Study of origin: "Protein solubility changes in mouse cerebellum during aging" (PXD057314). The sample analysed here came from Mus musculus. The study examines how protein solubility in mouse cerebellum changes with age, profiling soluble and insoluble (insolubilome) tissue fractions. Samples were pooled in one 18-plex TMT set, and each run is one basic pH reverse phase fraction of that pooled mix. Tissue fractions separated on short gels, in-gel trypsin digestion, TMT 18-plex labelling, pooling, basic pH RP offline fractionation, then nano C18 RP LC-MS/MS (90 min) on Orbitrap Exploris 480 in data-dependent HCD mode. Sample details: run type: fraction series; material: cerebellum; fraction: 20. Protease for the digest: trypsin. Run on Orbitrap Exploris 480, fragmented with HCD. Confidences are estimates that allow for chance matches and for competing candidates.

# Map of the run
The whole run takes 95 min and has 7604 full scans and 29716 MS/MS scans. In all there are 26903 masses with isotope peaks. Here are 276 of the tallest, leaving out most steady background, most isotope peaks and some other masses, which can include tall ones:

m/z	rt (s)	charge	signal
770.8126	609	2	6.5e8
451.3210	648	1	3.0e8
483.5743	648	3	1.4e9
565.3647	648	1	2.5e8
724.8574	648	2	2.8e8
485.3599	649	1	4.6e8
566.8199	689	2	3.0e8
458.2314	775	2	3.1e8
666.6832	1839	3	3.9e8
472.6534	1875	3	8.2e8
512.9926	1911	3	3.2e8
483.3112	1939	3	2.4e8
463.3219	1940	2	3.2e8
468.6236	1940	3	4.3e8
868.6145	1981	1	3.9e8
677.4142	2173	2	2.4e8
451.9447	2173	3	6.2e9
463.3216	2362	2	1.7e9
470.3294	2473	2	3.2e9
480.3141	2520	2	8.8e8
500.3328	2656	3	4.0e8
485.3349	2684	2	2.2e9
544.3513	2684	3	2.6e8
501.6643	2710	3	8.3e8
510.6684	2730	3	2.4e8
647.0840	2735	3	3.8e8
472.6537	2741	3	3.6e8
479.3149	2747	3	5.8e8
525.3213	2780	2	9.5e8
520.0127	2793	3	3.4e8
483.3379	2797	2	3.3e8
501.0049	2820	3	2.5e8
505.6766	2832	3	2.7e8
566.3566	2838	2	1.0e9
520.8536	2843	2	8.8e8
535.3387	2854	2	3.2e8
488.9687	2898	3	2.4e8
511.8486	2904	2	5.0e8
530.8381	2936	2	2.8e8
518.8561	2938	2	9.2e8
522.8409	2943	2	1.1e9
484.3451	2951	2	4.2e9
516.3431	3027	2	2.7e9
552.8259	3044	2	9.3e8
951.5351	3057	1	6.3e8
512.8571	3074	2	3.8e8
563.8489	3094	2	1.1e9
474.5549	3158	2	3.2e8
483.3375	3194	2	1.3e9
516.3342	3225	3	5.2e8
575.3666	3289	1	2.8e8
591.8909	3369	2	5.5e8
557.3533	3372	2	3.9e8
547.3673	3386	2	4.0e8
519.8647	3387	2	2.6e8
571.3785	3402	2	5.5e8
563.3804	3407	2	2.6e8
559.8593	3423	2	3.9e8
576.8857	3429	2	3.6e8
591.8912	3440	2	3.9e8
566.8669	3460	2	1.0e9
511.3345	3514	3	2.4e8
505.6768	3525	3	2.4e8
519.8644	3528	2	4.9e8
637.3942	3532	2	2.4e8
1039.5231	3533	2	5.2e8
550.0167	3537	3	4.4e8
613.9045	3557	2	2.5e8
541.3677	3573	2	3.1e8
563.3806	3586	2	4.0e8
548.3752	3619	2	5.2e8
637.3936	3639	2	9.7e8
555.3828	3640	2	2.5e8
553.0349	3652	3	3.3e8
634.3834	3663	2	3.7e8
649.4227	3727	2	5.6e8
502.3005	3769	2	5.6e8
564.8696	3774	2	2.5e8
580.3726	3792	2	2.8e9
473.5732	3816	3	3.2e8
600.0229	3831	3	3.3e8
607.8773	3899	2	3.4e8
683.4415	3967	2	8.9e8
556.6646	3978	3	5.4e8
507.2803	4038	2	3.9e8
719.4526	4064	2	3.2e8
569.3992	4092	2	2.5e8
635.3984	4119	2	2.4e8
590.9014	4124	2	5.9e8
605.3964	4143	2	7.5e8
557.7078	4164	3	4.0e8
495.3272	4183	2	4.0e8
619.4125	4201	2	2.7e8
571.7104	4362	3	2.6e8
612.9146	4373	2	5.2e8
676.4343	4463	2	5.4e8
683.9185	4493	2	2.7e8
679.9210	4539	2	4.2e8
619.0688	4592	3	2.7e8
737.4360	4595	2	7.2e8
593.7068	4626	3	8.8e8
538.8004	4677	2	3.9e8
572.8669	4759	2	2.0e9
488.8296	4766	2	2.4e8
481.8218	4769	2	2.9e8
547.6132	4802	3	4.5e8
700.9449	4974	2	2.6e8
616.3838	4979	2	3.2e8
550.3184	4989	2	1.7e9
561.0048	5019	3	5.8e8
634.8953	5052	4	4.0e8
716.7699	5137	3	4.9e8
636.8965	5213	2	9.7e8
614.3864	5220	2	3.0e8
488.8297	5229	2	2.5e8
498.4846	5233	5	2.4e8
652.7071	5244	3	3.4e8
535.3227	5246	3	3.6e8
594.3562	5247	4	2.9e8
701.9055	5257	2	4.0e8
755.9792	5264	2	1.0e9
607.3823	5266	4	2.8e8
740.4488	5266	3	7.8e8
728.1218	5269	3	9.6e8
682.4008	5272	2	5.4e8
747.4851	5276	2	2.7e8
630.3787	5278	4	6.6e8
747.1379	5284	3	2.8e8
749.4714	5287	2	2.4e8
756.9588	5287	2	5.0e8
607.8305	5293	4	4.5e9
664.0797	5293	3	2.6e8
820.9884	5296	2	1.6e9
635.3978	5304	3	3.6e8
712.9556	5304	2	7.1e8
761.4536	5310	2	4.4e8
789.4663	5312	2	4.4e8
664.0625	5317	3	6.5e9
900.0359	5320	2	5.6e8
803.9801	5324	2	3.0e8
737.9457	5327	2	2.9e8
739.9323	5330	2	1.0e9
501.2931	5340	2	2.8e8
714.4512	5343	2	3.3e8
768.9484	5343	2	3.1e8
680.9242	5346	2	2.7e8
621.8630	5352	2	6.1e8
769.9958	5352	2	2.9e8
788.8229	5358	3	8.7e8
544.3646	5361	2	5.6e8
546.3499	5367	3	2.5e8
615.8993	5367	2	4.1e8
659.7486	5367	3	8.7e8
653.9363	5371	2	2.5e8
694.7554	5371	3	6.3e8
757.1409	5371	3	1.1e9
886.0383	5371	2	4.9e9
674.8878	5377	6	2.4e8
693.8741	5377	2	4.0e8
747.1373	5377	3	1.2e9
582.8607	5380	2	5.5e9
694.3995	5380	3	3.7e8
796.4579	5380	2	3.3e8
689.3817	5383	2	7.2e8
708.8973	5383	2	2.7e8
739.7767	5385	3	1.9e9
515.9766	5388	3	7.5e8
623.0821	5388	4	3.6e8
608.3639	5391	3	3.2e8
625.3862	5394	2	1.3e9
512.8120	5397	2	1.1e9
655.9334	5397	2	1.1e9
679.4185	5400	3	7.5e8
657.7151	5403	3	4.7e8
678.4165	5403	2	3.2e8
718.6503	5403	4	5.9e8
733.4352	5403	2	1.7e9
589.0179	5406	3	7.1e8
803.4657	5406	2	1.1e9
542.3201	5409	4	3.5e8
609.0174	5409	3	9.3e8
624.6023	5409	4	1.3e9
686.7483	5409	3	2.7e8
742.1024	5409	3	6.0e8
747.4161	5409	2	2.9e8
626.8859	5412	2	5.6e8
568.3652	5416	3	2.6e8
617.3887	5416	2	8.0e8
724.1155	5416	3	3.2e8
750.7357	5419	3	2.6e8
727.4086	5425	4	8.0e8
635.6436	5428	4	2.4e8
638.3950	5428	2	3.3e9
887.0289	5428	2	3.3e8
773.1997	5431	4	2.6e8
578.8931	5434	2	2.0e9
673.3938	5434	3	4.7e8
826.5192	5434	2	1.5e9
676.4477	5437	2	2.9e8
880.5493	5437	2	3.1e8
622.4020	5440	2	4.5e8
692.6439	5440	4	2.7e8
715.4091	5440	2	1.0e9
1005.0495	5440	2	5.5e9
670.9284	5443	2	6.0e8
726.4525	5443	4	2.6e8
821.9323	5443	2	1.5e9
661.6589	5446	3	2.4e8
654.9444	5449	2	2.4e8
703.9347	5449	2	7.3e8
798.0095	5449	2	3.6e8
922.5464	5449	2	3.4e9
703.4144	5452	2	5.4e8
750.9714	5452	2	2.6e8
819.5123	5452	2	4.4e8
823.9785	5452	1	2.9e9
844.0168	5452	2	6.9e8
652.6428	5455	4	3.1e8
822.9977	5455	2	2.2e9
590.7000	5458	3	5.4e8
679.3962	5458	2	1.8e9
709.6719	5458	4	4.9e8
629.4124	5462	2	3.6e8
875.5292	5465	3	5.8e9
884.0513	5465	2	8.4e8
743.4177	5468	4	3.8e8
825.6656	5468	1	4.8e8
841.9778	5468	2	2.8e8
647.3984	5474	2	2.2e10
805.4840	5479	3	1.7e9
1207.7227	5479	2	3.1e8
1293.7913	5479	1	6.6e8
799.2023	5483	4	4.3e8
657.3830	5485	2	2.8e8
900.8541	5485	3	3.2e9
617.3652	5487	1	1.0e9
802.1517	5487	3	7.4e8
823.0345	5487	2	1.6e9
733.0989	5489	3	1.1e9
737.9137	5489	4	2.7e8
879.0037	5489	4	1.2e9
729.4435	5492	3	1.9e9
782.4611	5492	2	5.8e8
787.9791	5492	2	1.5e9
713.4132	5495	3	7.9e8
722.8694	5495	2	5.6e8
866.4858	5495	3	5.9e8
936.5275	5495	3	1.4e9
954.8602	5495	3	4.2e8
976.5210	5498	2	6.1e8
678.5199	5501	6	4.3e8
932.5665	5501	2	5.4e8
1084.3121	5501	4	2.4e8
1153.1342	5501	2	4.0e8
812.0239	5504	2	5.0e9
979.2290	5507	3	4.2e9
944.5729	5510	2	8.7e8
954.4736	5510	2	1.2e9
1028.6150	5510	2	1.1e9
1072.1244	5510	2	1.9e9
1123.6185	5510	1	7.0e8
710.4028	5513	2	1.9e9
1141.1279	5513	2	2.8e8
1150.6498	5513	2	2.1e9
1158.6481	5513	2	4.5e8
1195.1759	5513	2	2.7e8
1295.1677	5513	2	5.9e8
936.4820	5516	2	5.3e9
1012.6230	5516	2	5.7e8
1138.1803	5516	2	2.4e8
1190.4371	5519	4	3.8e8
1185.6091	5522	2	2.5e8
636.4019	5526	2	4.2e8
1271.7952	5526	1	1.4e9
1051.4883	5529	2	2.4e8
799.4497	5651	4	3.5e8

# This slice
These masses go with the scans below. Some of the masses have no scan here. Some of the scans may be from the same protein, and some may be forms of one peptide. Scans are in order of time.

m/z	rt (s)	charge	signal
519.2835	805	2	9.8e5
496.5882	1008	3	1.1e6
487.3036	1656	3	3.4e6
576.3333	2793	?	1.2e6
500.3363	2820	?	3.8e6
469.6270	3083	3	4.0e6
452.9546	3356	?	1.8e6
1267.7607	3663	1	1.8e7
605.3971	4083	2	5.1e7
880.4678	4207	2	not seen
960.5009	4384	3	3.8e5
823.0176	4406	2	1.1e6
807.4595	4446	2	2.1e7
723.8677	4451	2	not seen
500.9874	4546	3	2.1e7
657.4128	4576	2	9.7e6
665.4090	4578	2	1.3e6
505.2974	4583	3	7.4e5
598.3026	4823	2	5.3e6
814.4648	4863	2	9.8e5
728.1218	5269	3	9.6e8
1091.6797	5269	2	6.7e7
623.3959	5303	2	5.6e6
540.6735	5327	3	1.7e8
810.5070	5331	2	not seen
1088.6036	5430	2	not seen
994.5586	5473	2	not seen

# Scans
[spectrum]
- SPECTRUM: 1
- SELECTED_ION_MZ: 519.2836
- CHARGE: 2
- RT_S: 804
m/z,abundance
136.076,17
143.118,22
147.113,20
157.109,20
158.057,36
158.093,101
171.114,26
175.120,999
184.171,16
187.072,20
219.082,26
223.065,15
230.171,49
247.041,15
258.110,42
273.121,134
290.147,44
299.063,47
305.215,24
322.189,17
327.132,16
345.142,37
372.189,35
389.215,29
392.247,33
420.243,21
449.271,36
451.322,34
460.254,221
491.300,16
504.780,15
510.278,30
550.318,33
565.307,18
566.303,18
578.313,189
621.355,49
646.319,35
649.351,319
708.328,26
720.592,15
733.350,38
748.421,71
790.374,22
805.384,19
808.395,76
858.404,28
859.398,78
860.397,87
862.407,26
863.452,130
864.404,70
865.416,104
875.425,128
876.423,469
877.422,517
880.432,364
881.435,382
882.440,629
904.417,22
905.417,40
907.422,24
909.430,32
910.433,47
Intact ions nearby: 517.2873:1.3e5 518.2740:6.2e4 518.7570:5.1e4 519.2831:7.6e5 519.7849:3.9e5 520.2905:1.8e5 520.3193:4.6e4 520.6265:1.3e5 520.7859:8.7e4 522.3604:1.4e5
Candidate sequences: {"(tmtpro)-SGEAVDR": 0.99}
Source protein: Cullin-4A (Cul4a, Q3TCH7)
Ions assigned:
- y1-H2O, 157.109
- y1-NH3, 158.093
- y1, 175.120
- internal GEA, 258.110
- y2-NH3, 273.121
- y2, 290.147
- whole tag, 305.215
- y3-NH3, 372.189
- y3, 389.215
- b1, 392.247
- b2, 449.271
- y4, 460.254
- precursor-H2O++, 510.278
- a3, 550.318
- b3, 578.313
- a4, 621.355
- y6, 646.319
- b4, 649.351
- b5, 748.421
- b6, 863.452

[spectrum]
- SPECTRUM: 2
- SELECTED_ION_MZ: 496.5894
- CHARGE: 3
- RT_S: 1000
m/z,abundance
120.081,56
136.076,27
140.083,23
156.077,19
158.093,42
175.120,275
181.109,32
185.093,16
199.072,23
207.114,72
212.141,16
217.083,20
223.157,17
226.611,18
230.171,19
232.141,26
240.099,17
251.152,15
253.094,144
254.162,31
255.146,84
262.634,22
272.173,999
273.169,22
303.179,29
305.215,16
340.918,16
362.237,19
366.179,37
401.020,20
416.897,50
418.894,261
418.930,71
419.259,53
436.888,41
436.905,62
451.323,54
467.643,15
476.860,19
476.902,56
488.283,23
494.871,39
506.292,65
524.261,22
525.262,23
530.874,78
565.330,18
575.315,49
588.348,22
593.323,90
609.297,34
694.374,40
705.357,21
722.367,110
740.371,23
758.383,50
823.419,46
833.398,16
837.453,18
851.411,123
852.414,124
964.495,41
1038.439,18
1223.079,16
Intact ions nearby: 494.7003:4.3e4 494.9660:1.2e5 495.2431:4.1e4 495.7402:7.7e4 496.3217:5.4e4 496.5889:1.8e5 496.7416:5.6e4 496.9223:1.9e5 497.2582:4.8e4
Candidate sequences: {"(tmtpro)-GGSSEELHDPR": 0.99}
Source protein: Isoform 2 of Hepatoma-derived growth factor-related protein 2 (Hdgfl2, Q3UMU9-2)
Ions assigned:
- y1-NH3, 158.093
- y1, 175.120
- internal SE-H2O, 199.072
- internal SE, 217.083
- internal LH-CO, 223.157
- internal LH, 251.152
- internal HD, 253.094
- y2-H2O, 254.162
- y2-NH3, 255.146
- y4++, 262.634
- y2, 272.173
- whole tag, 305.215
- b1, 362.237
- internal LHD, 366.179
- b2, 419.259
- b3-H2O, 488.283
- b3, 506.292
- y4, 524.261
- a4, 565.330
- b4-H2O, 575.315
- b4, 593.323
- a5, 694.374
- b5, 722.367
- a6, 823.419
- b6-H2O, 833.398
- b6, 851.411
- b6 M+1, 852.414
- b7, 964.495

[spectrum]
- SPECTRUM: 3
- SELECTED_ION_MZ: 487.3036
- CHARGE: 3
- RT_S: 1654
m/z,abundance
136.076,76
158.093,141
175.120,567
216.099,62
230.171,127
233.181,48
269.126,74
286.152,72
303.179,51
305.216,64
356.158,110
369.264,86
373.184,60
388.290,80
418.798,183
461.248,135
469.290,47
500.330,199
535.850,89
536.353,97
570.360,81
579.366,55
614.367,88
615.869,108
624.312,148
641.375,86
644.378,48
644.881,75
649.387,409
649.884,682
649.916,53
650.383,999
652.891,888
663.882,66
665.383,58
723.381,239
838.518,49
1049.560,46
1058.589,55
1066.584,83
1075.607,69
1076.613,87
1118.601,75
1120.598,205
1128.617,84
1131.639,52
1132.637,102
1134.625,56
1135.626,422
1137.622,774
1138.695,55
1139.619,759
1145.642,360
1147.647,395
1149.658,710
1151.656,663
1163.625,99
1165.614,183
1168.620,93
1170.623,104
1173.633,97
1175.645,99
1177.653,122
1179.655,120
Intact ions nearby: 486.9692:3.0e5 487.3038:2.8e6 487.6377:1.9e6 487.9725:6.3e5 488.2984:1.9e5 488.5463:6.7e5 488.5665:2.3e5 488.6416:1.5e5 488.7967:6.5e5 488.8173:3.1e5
Candidate sequences: {"(tmtpro)-K(tmtpro)VYASQR": 0.99}
Source protein: Large ribosomal subunit protein uL4 (Rpl4, Q9D8E6)
Ions assigned:
- imm(Y), 136.076
- y1-NH3, 158.093
- y1, 175.120
- y2-NH3, 286.152
- y2, 303.179
- whole tag, 305.216
- b1++, 369.264
- y3-NH3, 373.184
- b2++, 418.798
- y4, 461.248
- b3++, 500.330
- b4++, 535.850
- b4++ M+1, 536.353
- b5-H2O++, 570.360
- b5++, 579.366
- y5, 624.312
- y6, 723.381

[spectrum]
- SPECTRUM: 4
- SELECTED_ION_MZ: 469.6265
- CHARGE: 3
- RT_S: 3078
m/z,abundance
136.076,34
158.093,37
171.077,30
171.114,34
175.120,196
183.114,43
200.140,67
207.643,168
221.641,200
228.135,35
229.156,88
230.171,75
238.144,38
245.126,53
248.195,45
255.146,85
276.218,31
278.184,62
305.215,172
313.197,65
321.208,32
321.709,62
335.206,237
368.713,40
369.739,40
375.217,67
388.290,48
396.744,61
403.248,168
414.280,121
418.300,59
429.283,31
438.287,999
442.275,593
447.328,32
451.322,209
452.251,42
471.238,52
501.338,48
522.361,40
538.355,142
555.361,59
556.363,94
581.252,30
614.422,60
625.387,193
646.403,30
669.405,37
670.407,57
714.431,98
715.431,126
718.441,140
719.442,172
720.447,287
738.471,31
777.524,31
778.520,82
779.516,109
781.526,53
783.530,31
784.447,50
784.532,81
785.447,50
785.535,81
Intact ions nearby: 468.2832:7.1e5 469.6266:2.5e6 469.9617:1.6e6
Candidate sequences: {"(tmtpro)-HLNLSSK(tmtpro)": 0.99}
Source protein: Rho GTPase-activating protein 26 (Arhgap26, Q6ZQ82)
Ions assigned:
- b1++, 221.641
- b2++, 278.184
- whole tag, 305.215
- y3++, 313.197
- b3++, 335.206
- y4++, 369.739
- a1, 414.280
- b1, 442.275
- y1, 451.322
- y2, 538.355
- b2, 555.361
- y3, 625.387
- b3, 669.405
- y4, 738.471

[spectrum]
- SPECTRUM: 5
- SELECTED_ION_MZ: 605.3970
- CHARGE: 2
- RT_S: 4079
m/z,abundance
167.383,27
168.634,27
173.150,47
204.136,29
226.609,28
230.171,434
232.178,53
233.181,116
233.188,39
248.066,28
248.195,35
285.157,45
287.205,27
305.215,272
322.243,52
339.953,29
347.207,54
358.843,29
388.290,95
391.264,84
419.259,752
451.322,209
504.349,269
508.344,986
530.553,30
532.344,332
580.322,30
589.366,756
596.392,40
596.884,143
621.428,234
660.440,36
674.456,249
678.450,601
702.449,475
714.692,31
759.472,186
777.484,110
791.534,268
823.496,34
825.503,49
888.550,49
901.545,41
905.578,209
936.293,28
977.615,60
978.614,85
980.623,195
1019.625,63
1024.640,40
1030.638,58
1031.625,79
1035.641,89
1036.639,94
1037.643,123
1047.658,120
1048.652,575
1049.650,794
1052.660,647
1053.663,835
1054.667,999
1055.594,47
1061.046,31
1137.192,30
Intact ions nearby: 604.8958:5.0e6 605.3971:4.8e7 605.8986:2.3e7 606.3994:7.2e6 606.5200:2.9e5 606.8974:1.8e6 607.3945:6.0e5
Candidate sequences: not identified

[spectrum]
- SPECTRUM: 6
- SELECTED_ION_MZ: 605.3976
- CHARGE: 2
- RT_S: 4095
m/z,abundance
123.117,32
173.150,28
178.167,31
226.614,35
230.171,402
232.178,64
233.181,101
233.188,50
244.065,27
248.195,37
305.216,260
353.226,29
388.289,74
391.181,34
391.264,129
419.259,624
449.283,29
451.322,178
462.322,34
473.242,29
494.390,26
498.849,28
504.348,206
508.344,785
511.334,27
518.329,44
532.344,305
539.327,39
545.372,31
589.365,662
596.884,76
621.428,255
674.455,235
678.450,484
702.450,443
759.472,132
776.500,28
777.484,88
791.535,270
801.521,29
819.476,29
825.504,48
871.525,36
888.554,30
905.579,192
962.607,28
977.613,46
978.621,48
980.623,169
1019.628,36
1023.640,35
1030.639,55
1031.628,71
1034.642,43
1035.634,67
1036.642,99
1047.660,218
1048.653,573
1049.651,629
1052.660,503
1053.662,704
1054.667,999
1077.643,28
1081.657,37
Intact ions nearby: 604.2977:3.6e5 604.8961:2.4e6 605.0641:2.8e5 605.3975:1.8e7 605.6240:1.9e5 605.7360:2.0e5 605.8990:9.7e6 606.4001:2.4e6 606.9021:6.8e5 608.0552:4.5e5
Candidate sequences: no confident match

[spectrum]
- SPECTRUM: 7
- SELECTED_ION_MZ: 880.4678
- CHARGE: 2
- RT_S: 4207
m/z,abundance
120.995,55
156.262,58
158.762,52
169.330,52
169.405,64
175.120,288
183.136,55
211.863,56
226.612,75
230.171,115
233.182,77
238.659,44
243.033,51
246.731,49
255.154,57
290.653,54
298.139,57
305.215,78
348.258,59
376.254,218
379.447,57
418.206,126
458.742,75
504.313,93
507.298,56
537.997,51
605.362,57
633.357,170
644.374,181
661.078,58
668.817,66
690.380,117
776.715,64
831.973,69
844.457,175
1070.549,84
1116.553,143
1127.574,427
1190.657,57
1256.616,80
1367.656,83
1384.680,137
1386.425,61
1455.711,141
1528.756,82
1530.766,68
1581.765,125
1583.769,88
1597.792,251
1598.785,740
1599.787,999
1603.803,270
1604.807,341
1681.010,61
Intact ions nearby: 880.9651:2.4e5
Candidate sequences: {"(tmtpro)-AQEGPEAEIIGGER": 0.99}
Source protein: Nucleolar pre-ribosomal-associated protein 1 (Urb1, Q571H0)
Ions assigned:
- y1, 175.120
- internal PEA, 298.139
- whole tag, 305.215
- a1, 348.258
- b1, 376.254
- y4, 418.206
- b2, 504.313
- a3, 605.362
- b3, 633.357
- y6, 644.374
- b4, 690.380
- y8, 844.457
- y10, 1070.549
- b8, 1116.553
- y11, 1127.574
- y12, 1256.616
- y13-NH3, 1367.656
- y13, 1384.680

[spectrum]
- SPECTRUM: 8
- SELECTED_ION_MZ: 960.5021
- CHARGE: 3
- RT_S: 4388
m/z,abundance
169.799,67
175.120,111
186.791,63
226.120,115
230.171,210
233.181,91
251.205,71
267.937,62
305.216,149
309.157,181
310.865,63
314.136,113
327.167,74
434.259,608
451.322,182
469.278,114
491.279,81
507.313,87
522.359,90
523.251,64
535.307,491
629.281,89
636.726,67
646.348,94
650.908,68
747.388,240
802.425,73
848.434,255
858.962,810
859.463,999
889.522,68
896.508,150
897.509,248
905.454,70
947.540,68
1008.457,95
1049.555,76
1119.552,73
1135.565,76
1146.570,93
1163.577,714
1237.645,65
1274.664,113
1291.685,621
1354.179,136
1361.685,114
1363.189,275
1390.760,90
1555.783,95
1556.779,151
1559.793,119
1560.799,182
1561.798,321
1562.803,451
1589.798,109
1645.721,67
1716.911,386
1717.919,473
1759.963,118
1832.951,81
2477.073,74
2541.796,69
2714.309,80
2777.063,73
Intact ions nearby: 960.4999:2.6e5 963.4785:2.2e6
Candidate sequences: {"(tmtpro)-ETPDTLSDPQTVPEEEREAK(tmtpro)": 0.90}
Source protein: E3 ubiquitin-protein ligase listerin (Ltn1, Q6A009)
Ions assigned:
- internal PQ, 226.120
- whole tag, 305.216
- internal PQT-H2O, 309.157
- internal TPD, 314.136
- internal PQT, 327.167
- b1, 434.259
- y1, 451.322
- a2, 507.313
- y2, 522.359
- b2, 535.307
- internal PDTLSD, 629.281
- y8++, 646.348
- b4, 747.388
- b5, 848.434
- y12++, 858.962
- y12++ M+1, 859.463
- b8, 1163.577
- y8-NH3, 1274.664
- y8, 1291.685
- y9, 1390.760
- y12, 1716.911
- y12 M+1, 1717.919

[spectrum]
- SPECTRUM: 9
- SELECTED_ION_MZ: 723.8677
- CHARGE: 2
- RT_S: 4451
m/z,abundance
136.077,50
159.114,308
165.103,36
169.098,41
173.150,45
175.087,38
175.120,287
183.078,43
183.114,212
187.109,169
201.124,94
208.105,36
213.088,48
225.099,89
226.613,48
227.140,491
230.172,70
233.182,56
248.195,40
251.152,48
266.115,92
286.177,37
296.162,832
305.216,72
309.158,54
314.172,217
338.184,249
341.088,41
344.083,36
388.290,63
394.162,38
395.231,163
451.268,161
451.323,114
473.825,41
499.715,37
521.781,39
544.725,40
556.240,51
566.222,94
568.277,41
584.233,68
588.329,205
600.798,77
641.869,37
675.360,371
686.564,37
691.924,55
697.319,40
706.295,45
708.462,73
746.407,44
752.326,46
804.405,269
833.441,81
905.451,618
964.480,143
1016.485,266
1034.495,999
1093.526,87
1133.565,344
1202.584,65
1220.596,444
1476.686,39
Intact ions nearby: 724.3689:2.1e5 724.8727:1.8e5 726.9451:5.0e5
Candidate sequences: {"(ac)-ALSVETESHIYR": 0.99}
Source protein: Transmembrane reductase CYB561D2 (Cyb561d2, Q9WUE3)
Ions assigned:
- imm(Y), 136.077
- internal SV-CO, 159.114
- internal SV-H2O, 169.098
- y1, 175.120
- internal LS-H2O, 183.114
- internal SV, 187.109
- internal LS, 201.124
- internal SH, 225.099
- b2, 227.140
- internal HI, 251.152
- a3, 286.177
- b3-H2O, 296.162
- b3, 314.172
- y2, 338.184
- b4-H2O, 395.231
- y3, 451.268
- y4, 588.329
- y5, 675.360
- y6, 804.405
- y7, 905.451
- y8-H2O, 1016.485
- y8, 1034.495
- y9, 1133.565
- y10-H2O, 1202.584
- y10, 1220.596

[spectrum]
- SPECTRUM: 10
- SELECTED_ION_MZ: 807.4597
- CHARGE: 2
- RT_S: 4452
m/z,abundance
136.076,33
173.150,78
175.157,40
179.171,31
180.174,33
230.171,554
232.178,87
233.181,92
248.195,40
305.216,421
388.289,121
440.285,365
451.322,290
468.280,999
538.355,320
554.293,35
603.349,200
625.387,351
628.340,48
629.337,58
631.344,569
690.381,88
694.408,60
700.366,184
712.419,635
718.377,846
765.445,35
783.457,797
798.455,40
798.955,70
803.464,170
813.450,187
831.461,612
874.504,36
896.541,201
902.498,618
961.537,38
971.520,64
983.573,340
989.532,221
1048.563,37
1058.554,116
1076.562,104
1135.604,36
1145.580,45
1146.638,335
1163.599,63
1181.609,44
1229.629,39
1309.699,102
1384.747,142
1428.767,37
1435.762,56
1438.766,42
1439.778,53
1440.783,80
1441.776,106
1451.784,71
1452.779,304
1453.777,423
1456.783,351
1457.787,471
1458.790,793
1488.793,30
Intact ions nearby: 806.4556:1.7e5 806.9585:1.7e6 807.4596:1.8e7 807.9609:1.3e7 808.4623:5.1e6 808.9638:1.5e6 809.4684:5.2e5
Candidate sequences: {"(tmtpro)-YYSIASSSK(tmtpro)": 0.99}
Source protein: NADPH--cytochrome P450 reductase (Por, P37040)
Ions assigned:
- imm(Y), 136.076
- whole tag, 305.216
- a1, 440.285
- y1, 451.322
- b1, 468.280
- y2, 538.355
- a2, 603.349
- y3, 625.387
- b2, 631.344
- a3, 690.381
- y4-H2O, 694.408
- b3-H2O, 700.366
- y4, 712.419
- b3, 718.377
- y5-H2O, 765.445
- y5, 783.457
- precursor-H2O++, 798.455
- precursor-H2O++ M+1, 798.955
- a4, 803.464
- b4-H2O, 813.450
- b4, 831.461
- a5, 874.504
- y6, 896.541
- b5, 902.498
- a6, 961.537
- b6-H2O, 971.520
- y7, 983.573
- b6, 989.532
- a7, 1048.563
- b7-H2O, 1058.554
- b7, 1076.562
- a8, 1135.604
- b8-H2O, 1145.580
- y8, 1146.638
- b8, 1163.599

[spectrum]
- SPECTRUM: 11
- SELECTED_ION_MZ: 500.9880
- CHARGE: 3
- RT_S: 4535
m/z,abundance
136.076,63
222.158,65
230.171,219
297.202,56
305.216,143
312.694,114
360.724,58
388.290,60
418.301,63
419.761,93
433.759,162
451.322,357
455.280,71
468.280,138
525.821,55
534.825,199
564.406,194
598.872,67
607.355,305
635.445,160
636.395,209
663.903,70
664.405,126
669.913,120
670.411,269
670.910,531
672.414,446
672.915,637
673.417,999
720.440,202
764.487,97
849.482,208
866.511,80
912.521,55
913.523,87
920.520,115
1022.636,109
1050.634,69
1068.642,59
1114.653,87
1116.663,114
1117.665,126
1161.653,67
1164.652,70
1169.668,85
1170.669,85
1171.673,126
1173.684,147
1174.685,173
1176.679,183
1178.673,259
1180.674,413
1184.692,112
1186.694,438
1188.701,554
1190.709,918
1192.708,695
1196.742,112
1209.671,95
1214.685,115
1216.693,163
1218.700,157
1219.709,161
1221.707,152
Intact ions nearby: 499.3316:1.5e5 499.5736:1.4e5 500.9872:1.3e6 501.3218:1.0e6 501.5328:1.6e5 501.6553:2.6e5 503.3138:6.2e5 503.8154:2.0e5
Candidate sequences: {"(tmtpro)-YRLEALK(tmtpro)": 0.99}
Source protein: Exportin-5 (Xpo5, Q924C1)
Ions assigned:
- imm(Y), 136.076
- whole tag, 305.216
- b2++, 312.694
- b3-NH3++, 360.724
- b4++, 433.759
- y1, 451.322
- b1, 468.280
- b6++, 525.821
- y2, 564.406
- b2-NH3, 607.355
- y3, 635.445
- b3-NH3, 720.440
- y4, 764.487
- b4-NH3, 849.482
- b4, 866.511
- b5-NH3, 920.520
- a6, 1022.636
- b6, 1050.634

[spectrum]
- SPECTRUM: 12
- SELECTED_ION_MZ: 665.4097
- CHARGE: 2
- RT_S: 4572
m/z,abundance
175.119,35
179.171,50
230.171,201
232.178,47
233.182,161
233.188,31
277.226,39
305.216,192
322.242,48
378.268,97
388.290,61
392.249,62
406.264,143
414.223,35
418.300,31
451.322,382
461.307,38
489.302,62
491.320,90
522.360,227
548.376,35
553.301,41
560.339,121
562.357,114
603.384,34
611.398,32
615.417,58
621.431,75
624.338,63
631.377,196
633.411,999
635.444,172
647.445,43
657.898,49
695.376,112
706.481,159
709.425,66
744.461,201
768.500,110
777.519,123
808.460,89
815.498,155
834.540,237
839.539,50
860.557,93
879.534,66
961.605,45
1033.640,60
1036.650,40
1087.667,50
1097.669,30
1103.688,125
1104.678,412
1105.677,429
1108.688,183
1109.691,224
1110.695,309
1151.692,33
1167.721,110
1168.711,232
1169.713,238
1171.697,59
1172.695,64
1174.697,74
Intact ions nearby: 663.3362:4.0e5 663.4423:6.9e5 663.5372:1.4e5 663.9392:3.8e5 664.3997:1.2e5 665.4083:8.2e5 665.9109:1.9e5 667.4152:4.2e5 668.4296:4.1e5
Candidate sequences: {"(tmtpro)-TM(ox)AALAK(tmtpro)": 0.99}
Source protein: cAMP-dependent protein kinase type I-alpha regulatory subunit (Prkar1a, Q9DBC7)
Ions assigned:
- whole tag, 305.216
- a1, 378.268
- b1, 406.264
- y1, 451.322
- b2-CH4SO, 489.302
- y2, 522.360
- b2, 553.301
- b3-CH4SO, 560.339
- b3, 624.338
- b4-CH4SO, 631.377
- precursor-CH4SO++, 633.411
- y3, 635.444
- b4, 695.376
- y4, 706.481
- b5-CH4SO, 744.461
- y5, 777.519
- b5, 808.460
- b6-CH4SO, 815.498
- y6-CH4SO, 860.557

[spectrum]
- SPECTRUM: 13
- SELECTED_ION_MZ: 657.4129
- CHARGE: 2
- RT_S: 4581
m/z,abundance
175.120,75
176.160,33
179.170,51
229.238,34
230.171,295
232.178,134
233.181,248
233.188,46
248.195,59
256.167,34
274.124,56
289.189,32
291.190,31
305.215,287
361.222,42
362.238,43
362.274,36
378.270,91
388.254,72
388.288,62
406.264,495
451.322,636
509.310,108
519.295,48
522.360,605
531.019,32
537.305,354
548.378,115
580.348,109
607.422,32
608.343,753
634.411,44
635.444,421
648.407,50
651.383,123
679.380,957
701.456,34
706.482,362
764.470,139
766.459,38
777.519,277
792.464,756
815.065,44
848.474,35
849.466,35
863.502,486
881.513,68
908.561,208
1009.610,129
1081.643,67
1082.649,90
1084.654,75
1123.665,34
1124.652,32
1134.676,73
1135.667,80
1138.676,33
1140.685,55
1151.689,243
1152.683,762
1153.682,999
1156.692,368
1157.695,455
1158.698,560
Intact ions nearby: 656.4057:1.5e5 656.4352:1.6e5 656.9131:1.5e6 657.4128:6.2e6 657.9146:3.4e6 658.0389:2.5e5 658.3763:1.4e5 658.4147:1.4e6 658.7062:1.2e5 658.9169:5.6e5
Relative to scan 12, this peptide measures about 15.99 Da lighter. The peaks in common include that scan's b1, y1, y2, y3, y4 and y5. Moved by the same mass: that scan's b2 to 537.305, b3 to 608.343, b4 to 679.380, b5 to 792.464.
Candidate sequences: {"(tmtpro)-TMAALAK(tmtpro)": 0.99}
Source protein: cAMP-dependent protein kinase type I-alpha regulatory subunit (Prkar1a, Q9DBC7)
Ions assigned:
- internal AAL, 256.167
- internal MAA, 274.124
- whole tag, 305.215
- a1, 378.270
- b1, 406.264
- y1, 451.322
- a2, 509.310
- b2-H2O, 519.295
- y2, 522.360
- b2, 537.305
- a3, 580.348
- b3, 608.343
- y3, 635.444
- precursor-H2O++, 648.407
- a4, 651.383
- b4, 679.380
- y4, 706.482
- a5, 764.470
- y5, 777.519
- b5, 792.464
- b6, 863.502
- y6, 908.561

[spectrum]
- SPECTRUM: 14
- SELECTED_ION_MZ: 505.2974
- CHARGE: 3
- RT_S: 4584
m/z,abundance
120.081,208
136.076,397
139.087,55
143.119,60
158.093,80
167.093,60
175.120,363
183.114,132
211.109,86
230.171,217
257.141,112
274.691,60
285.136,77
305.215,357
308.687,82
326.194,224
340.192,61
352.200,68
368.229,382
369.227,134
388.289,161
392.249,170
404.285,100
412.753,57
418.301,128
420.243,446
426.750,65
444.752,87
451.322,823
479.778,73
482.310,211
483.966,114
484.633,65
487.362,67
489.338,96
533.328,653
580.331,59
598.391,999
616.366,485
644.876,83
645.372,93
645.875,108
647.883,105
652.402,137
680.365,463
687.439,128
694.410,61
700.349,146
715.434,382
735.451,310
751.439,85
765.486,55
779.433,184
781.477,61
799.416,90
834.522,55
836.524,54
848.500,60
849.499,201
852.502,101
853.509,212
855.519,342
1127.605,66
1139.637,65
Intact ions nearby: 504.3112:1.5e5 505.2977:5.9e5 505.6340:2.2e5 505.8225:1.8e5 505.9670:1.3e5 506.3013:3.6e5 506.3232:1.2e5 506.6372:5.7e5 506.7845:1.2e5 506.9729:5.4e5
Candidate sequences: {"(tmtpro)-DIM(ox)VHFK(tmtpro)": 0.99}
Source protein: Cullin-4A (Cul4a, Q3TCH7)
Ions assigned:
- imm(F), 120.081
- internal HF-CO, 257.141
- internal HF, 285.136
- whole tag, 305.215
- y3++, 368.229
- a1, 392.249
- b1, 420.243
- y1, 451.322
- precursor-CH4SO+++, 483.966
- b2, 533.328
- y2, 598.391
- b3-CH4SO, 616.366
- b3, 680.365
- b4-CH4SO, 715.434
- y3, 735.451
- a4, 751.439
- b4, 779.433
- y4, 834.522

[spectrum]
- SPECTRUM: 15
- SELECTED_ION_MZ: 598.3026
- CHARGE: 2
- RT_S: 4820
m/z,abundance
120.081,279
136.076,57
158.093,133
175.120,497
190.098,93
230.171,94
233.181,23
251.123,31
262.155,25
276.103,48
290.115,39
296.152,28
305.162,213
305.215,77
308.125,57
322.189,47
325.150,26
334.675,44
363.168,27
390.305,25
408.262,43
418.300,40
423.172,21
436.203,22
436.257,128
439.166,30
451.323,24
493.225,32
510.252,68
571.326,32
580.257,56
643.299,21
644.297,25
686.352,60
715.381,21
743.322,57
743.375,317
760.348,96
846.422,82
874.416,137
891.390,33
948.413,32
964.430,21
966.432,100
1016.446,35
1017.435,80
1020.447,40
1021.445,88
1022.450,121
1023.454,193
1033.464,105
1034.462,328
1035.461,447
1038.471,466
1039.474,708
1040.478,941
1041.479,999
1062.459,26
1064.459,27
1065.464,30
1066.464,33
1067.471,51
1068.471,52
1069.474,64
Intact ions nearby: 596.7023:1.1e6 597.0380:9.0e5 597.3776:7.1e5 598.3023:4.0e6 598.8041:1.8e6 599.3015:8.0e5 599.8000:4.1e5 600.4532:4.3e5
Candidate sequences: {"(tmtpro)-MYSGMFR": 0.98}
Source protein: Alsin (Als2, Q920R0)
Ions assigned:
- imm(F), 120.081
- imm(Y), 136.076
- y1-NH3, 158.093
- y1, 175.120
- internal SGM, 276.103
- internal YSG-H2O, 290.115
- y2-NH3, 305.162
- whole tag, 305.215
- internal YSG, 308.125
- y2, 322.189
- a1, 408.262
- internal SGMF, 423.172
- y3-NH3, 436.203
- b1, 436.257
- internal YSGM, 439.166
- y4-NH3, 493.225
- y4, 510.252
- a2, 571.326
- y5-NH3, 580.257
- b3, 686.352
- a4, 715.381
- y6-NH3, 743.322
- b4, 743.375
- y6, 760.348
- a5, 846.422
- b5, 874.416

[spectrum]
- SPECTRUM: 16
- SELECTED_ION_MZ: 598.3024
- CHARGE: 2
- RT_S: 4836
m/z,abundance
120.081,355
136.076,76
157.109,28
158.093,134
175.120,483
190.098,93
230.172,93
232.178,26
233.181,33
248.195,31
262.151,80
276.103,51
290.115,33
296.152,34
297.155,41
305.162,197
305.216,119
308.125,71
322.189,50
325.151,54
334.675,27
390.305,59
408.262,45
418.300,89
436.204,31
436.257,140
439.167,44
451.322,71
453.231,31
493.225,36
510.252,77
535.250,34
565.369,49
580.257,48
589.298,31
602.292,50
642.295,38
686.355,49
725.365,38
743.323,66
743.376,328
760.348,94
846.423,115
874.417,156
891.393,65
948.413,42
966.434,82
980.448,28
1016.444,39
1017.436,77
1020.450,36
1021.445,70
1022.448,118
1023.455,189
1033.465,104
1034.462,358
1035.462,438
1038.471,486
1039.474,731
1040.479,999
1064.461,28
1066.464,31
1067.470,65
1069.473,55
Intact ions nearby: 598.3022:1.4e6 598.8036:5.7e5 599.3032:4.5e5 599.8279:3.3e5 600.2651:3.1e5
The same precursor as scan 15 and at about the same time. Shared peaks include scan 15's b1, b3, b4, b5, y1, y2, y4 and y6.
Candidate sequences: {"(tmtpro)-MYSGMFR": 0.99}
Source protein: Alsin (Als2, Q920R0)
Ions assigned:
- imm(F), 120.081
- imm(Y), 136.076
- y1-H2O, 157.109
- y1-NH3, 158.093
- y1, 175.120
- internal SGM, 276.103
- internal YSG-H2O, 290.115
- y2-NH3, 305.162
- whole tag, 305.216
- internal YSG, 308.125
- y2, 322.189
- a1, 408.262
- y3-NH3, 436.204
- b1, 436.257
- internal YSGM, 439.167
- y3, 453.231
- y4-NH3, 493.225
- y4, 510.252
- y5-NH3, 580.257
- precursor-H2O++, 589.298
- b3, 686.355
- b4-H2O, 725.365
- y6-NH3, 743.323
- b4, 743.376
- y6, 760.348
- a5, 846.423
- b5, 874.417

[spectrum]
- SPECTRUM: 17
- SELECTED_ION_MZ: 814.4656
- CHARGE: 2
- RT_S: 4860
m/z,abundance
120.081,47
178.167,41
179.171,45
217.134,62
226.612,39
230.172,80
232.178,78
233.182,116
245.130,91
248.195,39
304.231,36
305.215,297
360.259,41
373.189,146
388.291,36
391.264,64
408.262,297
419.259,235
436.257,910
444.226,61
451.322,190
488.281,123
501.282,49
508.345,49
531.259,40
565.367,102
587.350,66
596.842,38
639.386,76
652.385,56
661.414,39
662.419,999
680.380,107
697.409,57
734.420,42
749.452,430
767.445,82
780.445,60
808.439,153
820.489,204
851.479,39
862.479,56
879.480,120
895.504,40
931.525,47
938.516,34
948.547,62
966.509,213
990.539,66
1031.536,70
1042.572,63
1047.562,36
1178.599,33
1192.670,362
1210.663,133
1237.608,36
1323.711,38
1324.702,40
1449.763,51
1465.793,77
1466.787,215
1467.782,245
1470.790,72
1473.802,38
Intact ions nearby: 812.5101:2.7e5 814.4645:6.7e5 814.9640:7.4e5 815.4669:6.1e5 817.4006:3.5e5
Candidate sequences: {"(tmtpro)-MPFQASPGGK(tmtpro)": 0.99}
Source protein: Methyl-CpG-binding protein 2 (Mecp2, Q9Z2D6)
Ions assigned:
- imm(F), 120.081
- internal PF-CO, 217.134
- internal PF, 245.130
- whole tag, 305.215
- internal PFQ, 373.189
- a1, 408.262
- b1, 436.257
- internal PFQA, 444.226
- y1, 451.322
- y2, 508.345
- internal PFQAS, 531.259
- y3, 565.367
- y9++, 596.842
- a3, 652.385
- y4, 662.419
- b3, 680.380
- y5, 749.452
- a4, 780.445
- b4, 808.439
- y6, 820.489
- a5, 851.479
- b5, 879.480
- y7-NH3, 931.525
- a6, 938.516
- y7, 948.547
- b6, 966.509
- y9, 1192.670

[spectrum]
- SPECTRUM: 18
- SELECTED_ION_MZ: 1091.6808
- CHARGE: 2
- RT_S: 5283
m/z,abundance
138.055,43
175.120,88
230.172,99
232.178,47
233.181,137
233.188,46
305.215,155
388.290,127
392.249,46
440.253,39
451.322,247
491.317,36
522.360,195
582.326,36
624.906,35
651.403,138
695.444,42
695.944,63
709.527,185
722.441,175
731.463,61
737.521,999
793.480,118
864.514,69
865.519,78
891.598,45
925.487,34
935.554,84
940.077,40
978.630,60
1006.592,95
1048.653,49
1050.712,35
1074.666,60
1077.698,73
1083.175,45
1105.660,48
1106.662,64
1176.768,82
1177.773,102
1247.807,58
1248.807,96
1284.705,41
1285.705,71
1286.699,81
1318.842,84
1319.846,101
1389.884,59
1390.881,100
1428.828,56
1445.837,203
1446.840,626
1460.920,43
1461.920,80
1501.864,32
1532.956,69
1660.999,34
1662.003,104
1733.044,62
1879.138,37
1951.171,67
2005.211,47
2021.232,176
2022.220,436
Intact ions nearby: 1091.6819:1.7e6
Candidate sequences: {"(tmtpro)-K(tmtpro)PGSVVAAAAAEAK(tmtpro)": 0.99}
Source protein: Methyl-CpG-binding protein 2 (Mecp2, Q9Z2D6)
Ions assigned:
- whole tag, 305.215
- internal PGSVV, 440.253
- y1, 451.322
- y2, 522.360
- y3, 651.403
- b9++, 695.444
- b9++ M+1, 695.944
- a1, 709.527
- y4, 722.441
- b1, 737.521
- y5, 793.480
- y6, 864.514
- b3, 891.598
- y7, 935.554
- b4, 978.630
- y8, 1006.592
- b5, 1077.698
- precursor-NH3++, 1083.175
- y9, 1105.660
- y9 M+1, 1106.662
- b6, 1176.768
- b6 M+1, 1177.773
- b7, 1247.807
- b8, 1318.842
- b8 M+1, 1319.846
- b9, 1389.884
- b9 M+1, 1390.881
- y13, 1445.837
- b10, 1460.920
- b12, 1660.999

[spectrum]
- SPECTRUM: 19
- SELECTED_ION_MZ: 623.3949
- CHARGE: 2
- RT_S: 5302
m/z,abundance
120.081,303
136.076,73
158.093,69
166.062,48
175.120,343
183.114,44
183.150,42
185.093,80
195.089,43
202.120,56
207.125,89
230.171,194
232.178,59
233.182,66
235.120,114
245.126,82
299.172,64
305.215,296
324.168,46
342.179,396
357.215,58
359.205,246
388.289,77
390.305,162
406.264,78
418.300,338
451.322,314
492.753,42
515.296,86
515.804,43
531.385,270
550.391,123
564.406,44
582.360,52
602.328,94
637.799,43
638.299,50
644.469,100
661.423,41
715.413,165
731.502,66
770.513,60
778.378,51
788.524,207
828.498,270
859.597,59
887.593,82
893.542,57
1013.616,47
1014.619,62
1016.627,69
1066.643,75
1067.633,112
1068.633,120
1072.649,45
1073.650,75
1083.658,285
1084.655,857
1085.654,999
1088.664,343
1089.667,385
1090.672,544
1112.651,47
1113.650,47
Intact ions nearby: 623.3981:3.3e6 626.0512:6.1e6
Candidate sequences: {"(tmtpro)-IIISGVPSR": 0.90}
Source protein: HMG box transcription factor BBX (Bbx, Q8VBW5)
Ions assigned:
- y1-NH3, 158.093
- y1, 175.120
- y2-NH3, 245.126
- whole tag, 305.215
- y3-NH3, 342.179
- internal ISGV, 357.215
- y3, 359.205
- a1, 390.305
- b1, 418.300
- y5, 515.296
- b2, 531.385
- y6, 602.328
- b3, 644.469
- y7, 715.413
- b4, 731.502
- b5-H2O, 770.513
- b5, 788.524
- y8, 828.498
- a6, 859.597
- b6, 887.593

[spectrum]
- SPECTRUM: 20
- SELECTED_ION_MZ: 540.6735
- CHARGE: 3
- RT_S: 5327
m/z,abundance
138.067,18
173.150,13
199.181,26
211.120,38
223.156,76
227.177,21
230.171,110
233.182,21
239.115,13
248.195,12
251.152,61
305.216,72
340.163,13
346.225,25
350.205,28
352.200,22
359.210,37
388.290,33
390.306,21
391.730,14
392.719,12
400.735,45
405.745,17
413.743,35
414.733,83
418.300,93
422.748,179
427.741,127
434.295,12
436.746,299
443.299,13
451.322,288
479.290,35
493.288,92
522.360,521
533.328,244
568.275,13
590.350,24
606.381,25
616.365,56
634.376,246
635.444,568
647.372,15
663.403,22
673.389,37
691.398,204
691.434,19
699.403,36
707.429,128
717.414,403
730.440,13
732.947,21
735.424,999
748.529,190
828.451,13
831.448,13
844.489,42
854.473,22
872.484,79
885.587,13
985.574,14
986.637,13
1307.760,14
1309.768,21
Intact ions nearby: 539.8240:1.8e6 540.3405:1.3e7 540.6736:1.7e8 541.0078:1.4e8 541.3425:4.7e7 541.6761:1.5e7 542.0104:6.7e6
Candidate sequences: {"(tmtpro)-LDTTHLLAK(tmtpro)": 0.99}
Source protein: Epimerase family protein SDR39U1 (Sdr39u1, Q5M8N4)
Ions assigned:
- internal LL-CO, 199.181
- internal TH-CO, 211.120
- internal HL-CO, 223.156
- internal LL, 227.177
- internal TH, 239.115
- internal HL, 251.152
- whole tag, 305.216
- internal TTH, 340.163
- internal THL, 352.200
- a1, 390.306
- b1, 418.300
- b5-H2O++, 427.741
- y1-NH3, 434.295
- b5++, 436.746
- y5++, 443.299
- y1, 451.322
- b6++, 493.288
- y2, 522.360
- b2, 533.328
- a3, 606.381
- b3-H2O, 616.365
- b3, 634.376
- y3, 635.444
- a4, 707.429
- b4-H2O, 717.414
- b4, 735.424
- y4, 748.529
- a5, 844.489
- b5-H2O, 854.473
- b5, 872.484
- y5, 885.587
- b6, 985.574
- y6, 986.637

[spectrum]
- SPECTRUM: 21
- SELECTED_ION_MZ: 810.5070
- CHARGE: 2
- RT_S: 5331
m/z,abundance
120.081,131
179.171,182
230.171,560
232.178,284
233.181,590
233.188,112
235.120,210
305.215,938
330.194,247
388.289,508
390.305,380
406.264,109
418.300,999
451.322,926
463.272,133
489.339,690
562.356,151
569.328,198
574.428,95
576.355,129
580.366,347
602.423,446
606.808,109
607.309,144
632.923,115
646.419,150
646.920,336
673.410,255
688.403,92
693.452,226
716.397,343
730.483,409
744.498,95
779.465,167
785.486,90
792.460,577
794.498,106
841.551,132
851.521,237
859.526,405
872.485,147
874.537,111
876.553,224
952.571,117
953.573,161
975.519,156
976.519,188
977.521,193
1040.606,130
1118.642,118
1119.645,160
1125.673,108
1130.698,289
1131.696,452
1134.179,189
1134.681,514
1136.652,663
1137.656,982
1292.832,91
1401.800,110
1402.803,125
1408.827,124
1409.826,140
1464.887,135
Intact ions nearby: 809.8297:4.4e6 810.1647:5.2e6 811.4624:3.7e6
Same neutral mass as scan 20, at another charge and at about the same time. Recurring here: scan 20's b1, b5 and y1.
Candidate sequences: {"(tmtpro)-LDTTHLLAK(tmtpro)": 0.55, "(tmtpro)-LTTLGHLEK(tmtpro)": 0.05}
Source protein: Epimerase family protein SDR39U1 (Sdr39u1, Q5M8N4), if the peptide is right
Ions assigned for the first candidate:
- whole tag, 305.215
- a1, 390.305
- b1, 418.300
- y1, 451.322
- b5, 872.485
Looks chimeric with: (tmtpro)-LALQEK(tmtpro)PSTGTLEK(tmtpro), 3+, precursor 809.83. Ions: b2 489.339, y2 580.366, b3 602.423, y3 693.452, b4 730.483, y4 794.498, y5 851.521, b5 859.526, y8 1136.652

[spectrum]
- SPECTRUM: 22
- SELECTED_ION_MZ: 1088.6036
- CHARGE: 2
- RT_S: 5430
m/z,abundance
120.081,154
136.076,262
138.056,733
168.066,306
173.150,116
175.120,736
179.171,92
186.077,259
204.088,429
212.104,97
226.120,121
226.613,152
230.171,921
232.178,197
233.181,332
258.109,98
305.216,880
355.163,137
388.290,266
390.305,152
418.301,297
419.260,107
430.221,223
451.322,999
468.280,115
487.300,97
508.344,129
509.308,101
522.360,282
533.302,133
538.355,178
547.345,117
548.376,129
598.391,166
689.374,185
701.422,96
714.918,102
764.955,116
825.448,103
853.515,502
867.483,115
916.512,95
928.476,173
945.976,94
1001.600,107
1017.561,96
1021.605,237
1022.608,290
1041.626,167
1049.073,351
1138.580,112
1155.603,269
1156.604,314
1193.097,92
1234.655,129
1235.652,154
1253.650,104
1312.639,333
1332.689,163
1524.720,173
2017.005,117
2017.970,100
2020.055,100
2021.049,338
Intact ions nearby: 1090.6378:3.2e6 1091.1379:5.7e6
Candidate sequences: {"(tmtpro)-GFGTSSSLNPAPSAFK(tmtpro)": 0.90}
Source protein: Nuclear pore complex protein Nup153 (Nup153, E9Q3G8)
Ions assigned:
- imm(F), 120.081
- whole tag, 305.216
- y1, 451.322
- b2, 509.308
- y2, 598.391
- y14-H2O++, 825.448
- y5, 853.515
- b7, 928.476
- y7, 1021.605
- y7 M+1, 1022.608
- b9-NH3, 1138.580
- b9, 1155.603
- b9 M+1, 1156.604
- b10-H2O, 1234.655
- b10-H2O M+1, 1235.652

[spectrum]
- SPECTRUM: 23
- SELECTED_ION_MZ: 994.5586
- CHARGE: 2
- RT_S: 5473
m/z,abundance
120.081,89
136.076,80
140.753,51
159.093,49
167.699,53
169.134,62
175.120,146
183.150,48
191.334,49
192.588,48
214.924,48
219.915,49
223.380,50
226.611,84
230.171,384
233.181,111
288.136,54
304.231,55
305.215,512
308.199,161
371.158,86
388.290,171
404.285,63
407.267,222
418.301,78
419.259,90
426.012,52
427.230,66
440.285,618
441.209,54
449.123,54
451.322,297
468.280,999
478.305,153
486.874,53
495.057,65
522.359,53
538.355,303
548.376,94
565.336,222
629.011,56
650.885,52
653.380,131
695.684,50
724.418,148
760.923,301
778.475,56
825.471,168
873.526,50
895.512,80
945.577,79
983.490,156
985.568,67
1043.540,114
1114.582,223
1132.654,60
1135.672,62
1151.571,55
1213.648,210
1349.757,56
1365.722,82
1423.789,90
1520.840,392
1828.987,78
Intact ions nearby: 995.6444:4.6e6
Candidate sequences: {"(tmtpro)-YPPIVASMTADSK(tmtpro)": 0.99}
Source protein: Large ribosomal subunit protein mL65 (Mrps30, Q9D0G0)
Ions assigned:
- imm(Y), 136.076
- whole tag, 305.215
- internal PPI, 308.199
- internal PPIV, 407.267
- a1, 440.285
- y1, 451.322
- b1, 468.280
- internal PPIVA, 478.305
- y2, 538.355
- b2, 565.336
- y3, 653.380
- y4, 724.418
- y12++, 760.923
- y5, 825.471
- b6, 945.577
- y7, 1043.540
- y8, 1114.582
- y9, 1213.648
- y11, 1423.789
- y12, 1520.840

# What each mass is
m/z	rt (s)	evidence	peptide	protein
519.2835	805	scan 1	(tmtpro)-SGEAVDR	Cul4a
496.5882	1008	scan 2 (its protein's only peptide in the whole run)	(tmtpro)-GGSSEELHDPR	Hdgfl2 (rests on one peptide)
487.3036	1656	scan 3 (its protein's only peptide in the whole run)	(tmtpro)-K(tmtpro)VYASQR	Rpl4 (rests on one peptide)
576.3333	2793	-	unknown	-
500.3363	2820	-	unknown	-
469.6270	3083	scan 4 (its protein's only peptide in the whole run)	(tmtpro)-HLNLSSK(tmtpro)	Arhgap26 (rests on one peptide)
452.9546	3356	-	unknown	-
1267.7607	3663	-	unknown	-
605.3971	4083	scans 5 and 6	unknown	-
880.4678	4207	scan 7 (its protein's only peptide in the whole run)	(tmtpro)-AQEGPEAEIIGGER	Urb1 (rests on one peptide)
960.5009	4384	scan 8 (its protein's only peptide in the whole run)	(tmtpro)-ETPDTLSDPQTVPEEEREAK(tmtpro)	Ltn1 (rests on one peptide)
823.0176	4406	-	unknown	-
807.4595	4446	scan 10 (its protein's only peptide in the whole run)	(tmtpro)-YYSIASSSK(tmtpro)	Por (rests on one peptide)
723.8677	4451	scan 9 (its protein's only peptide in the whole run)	(ac)-ALSVETESHIYR	Cyb561d2 (rests on one peptide)
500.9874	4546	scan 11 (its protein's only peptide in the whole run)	(tmtpro)-YRLEALK(tmtpro)	Xpo5 (rests on one peptide)
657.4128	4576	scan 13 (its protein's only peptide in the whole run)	(tmtpro)-TMAALAK(tmtpro)	Prkar1a (rests on one peptide)
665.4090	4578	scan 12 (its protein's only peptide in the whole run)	(tmtpro)-TM(ox)AALAK(tmtpro)	Prkar1a (rests on one peptide)
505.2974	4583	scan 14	(tmtpro)-DIM(ox)VHFK(tmtpro)	Cul4a
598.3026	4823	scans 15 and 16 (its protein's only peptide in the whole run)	(tmtpro)-MYSGMFR	Als2 (rests on one peptide)
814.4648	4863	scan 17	(tmtpro)-MPFQASPGGK(tmtpro)	Mecp2
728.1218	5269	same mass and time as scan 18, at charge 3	(tmtpro)-K(tmtpro)PGSVVAAAAAEAK(tmtpro)	Mecp2
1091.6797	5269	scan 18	(tmtpro)-K(tmtpro)PGSVVAAAAAEAK(tmtpro)	Mecp2
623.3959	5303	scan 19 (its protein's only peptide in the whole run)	(tmtpro)-IIISGVPSR	Bbx (rests on one peptide)
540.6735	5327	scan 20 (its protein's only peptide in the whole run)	(tmtpro)-LDTTHLLAK(tmtpro)	Sdr39u1 (rests on one peptide)
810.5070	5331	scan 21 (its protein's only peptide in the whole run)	(tmtpro)-LDTTHLLAK(tmtpro) (uncertain)	Sdr39u1, if the peptide is right (rests on one peptide)
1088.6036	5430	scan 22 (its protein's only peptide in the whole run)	(tmtpro)-GFGTSSSLNPAPSAFK(tmtpro)	Nup153 (rests on one peptide)
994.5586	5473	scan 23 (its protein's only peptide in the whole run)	(tmtpro)-YPPIVASMTADSK(tmtpro)	Mrps30 (rests on one peptide)

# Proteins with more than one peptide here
- Scans 1 and 14: 2 peptides of Cullin-4A (Cul4a, Q3TCH7). These scans cover residues 205-211 and 503-509 of its 759 residues.
- Scans 17 and 18: 2 peptides of Methyl-CpG-binding protein 2 (Mecp2, Q9Z2D6). These scans cover residues 224-233 and 271-284 of its 484 residues.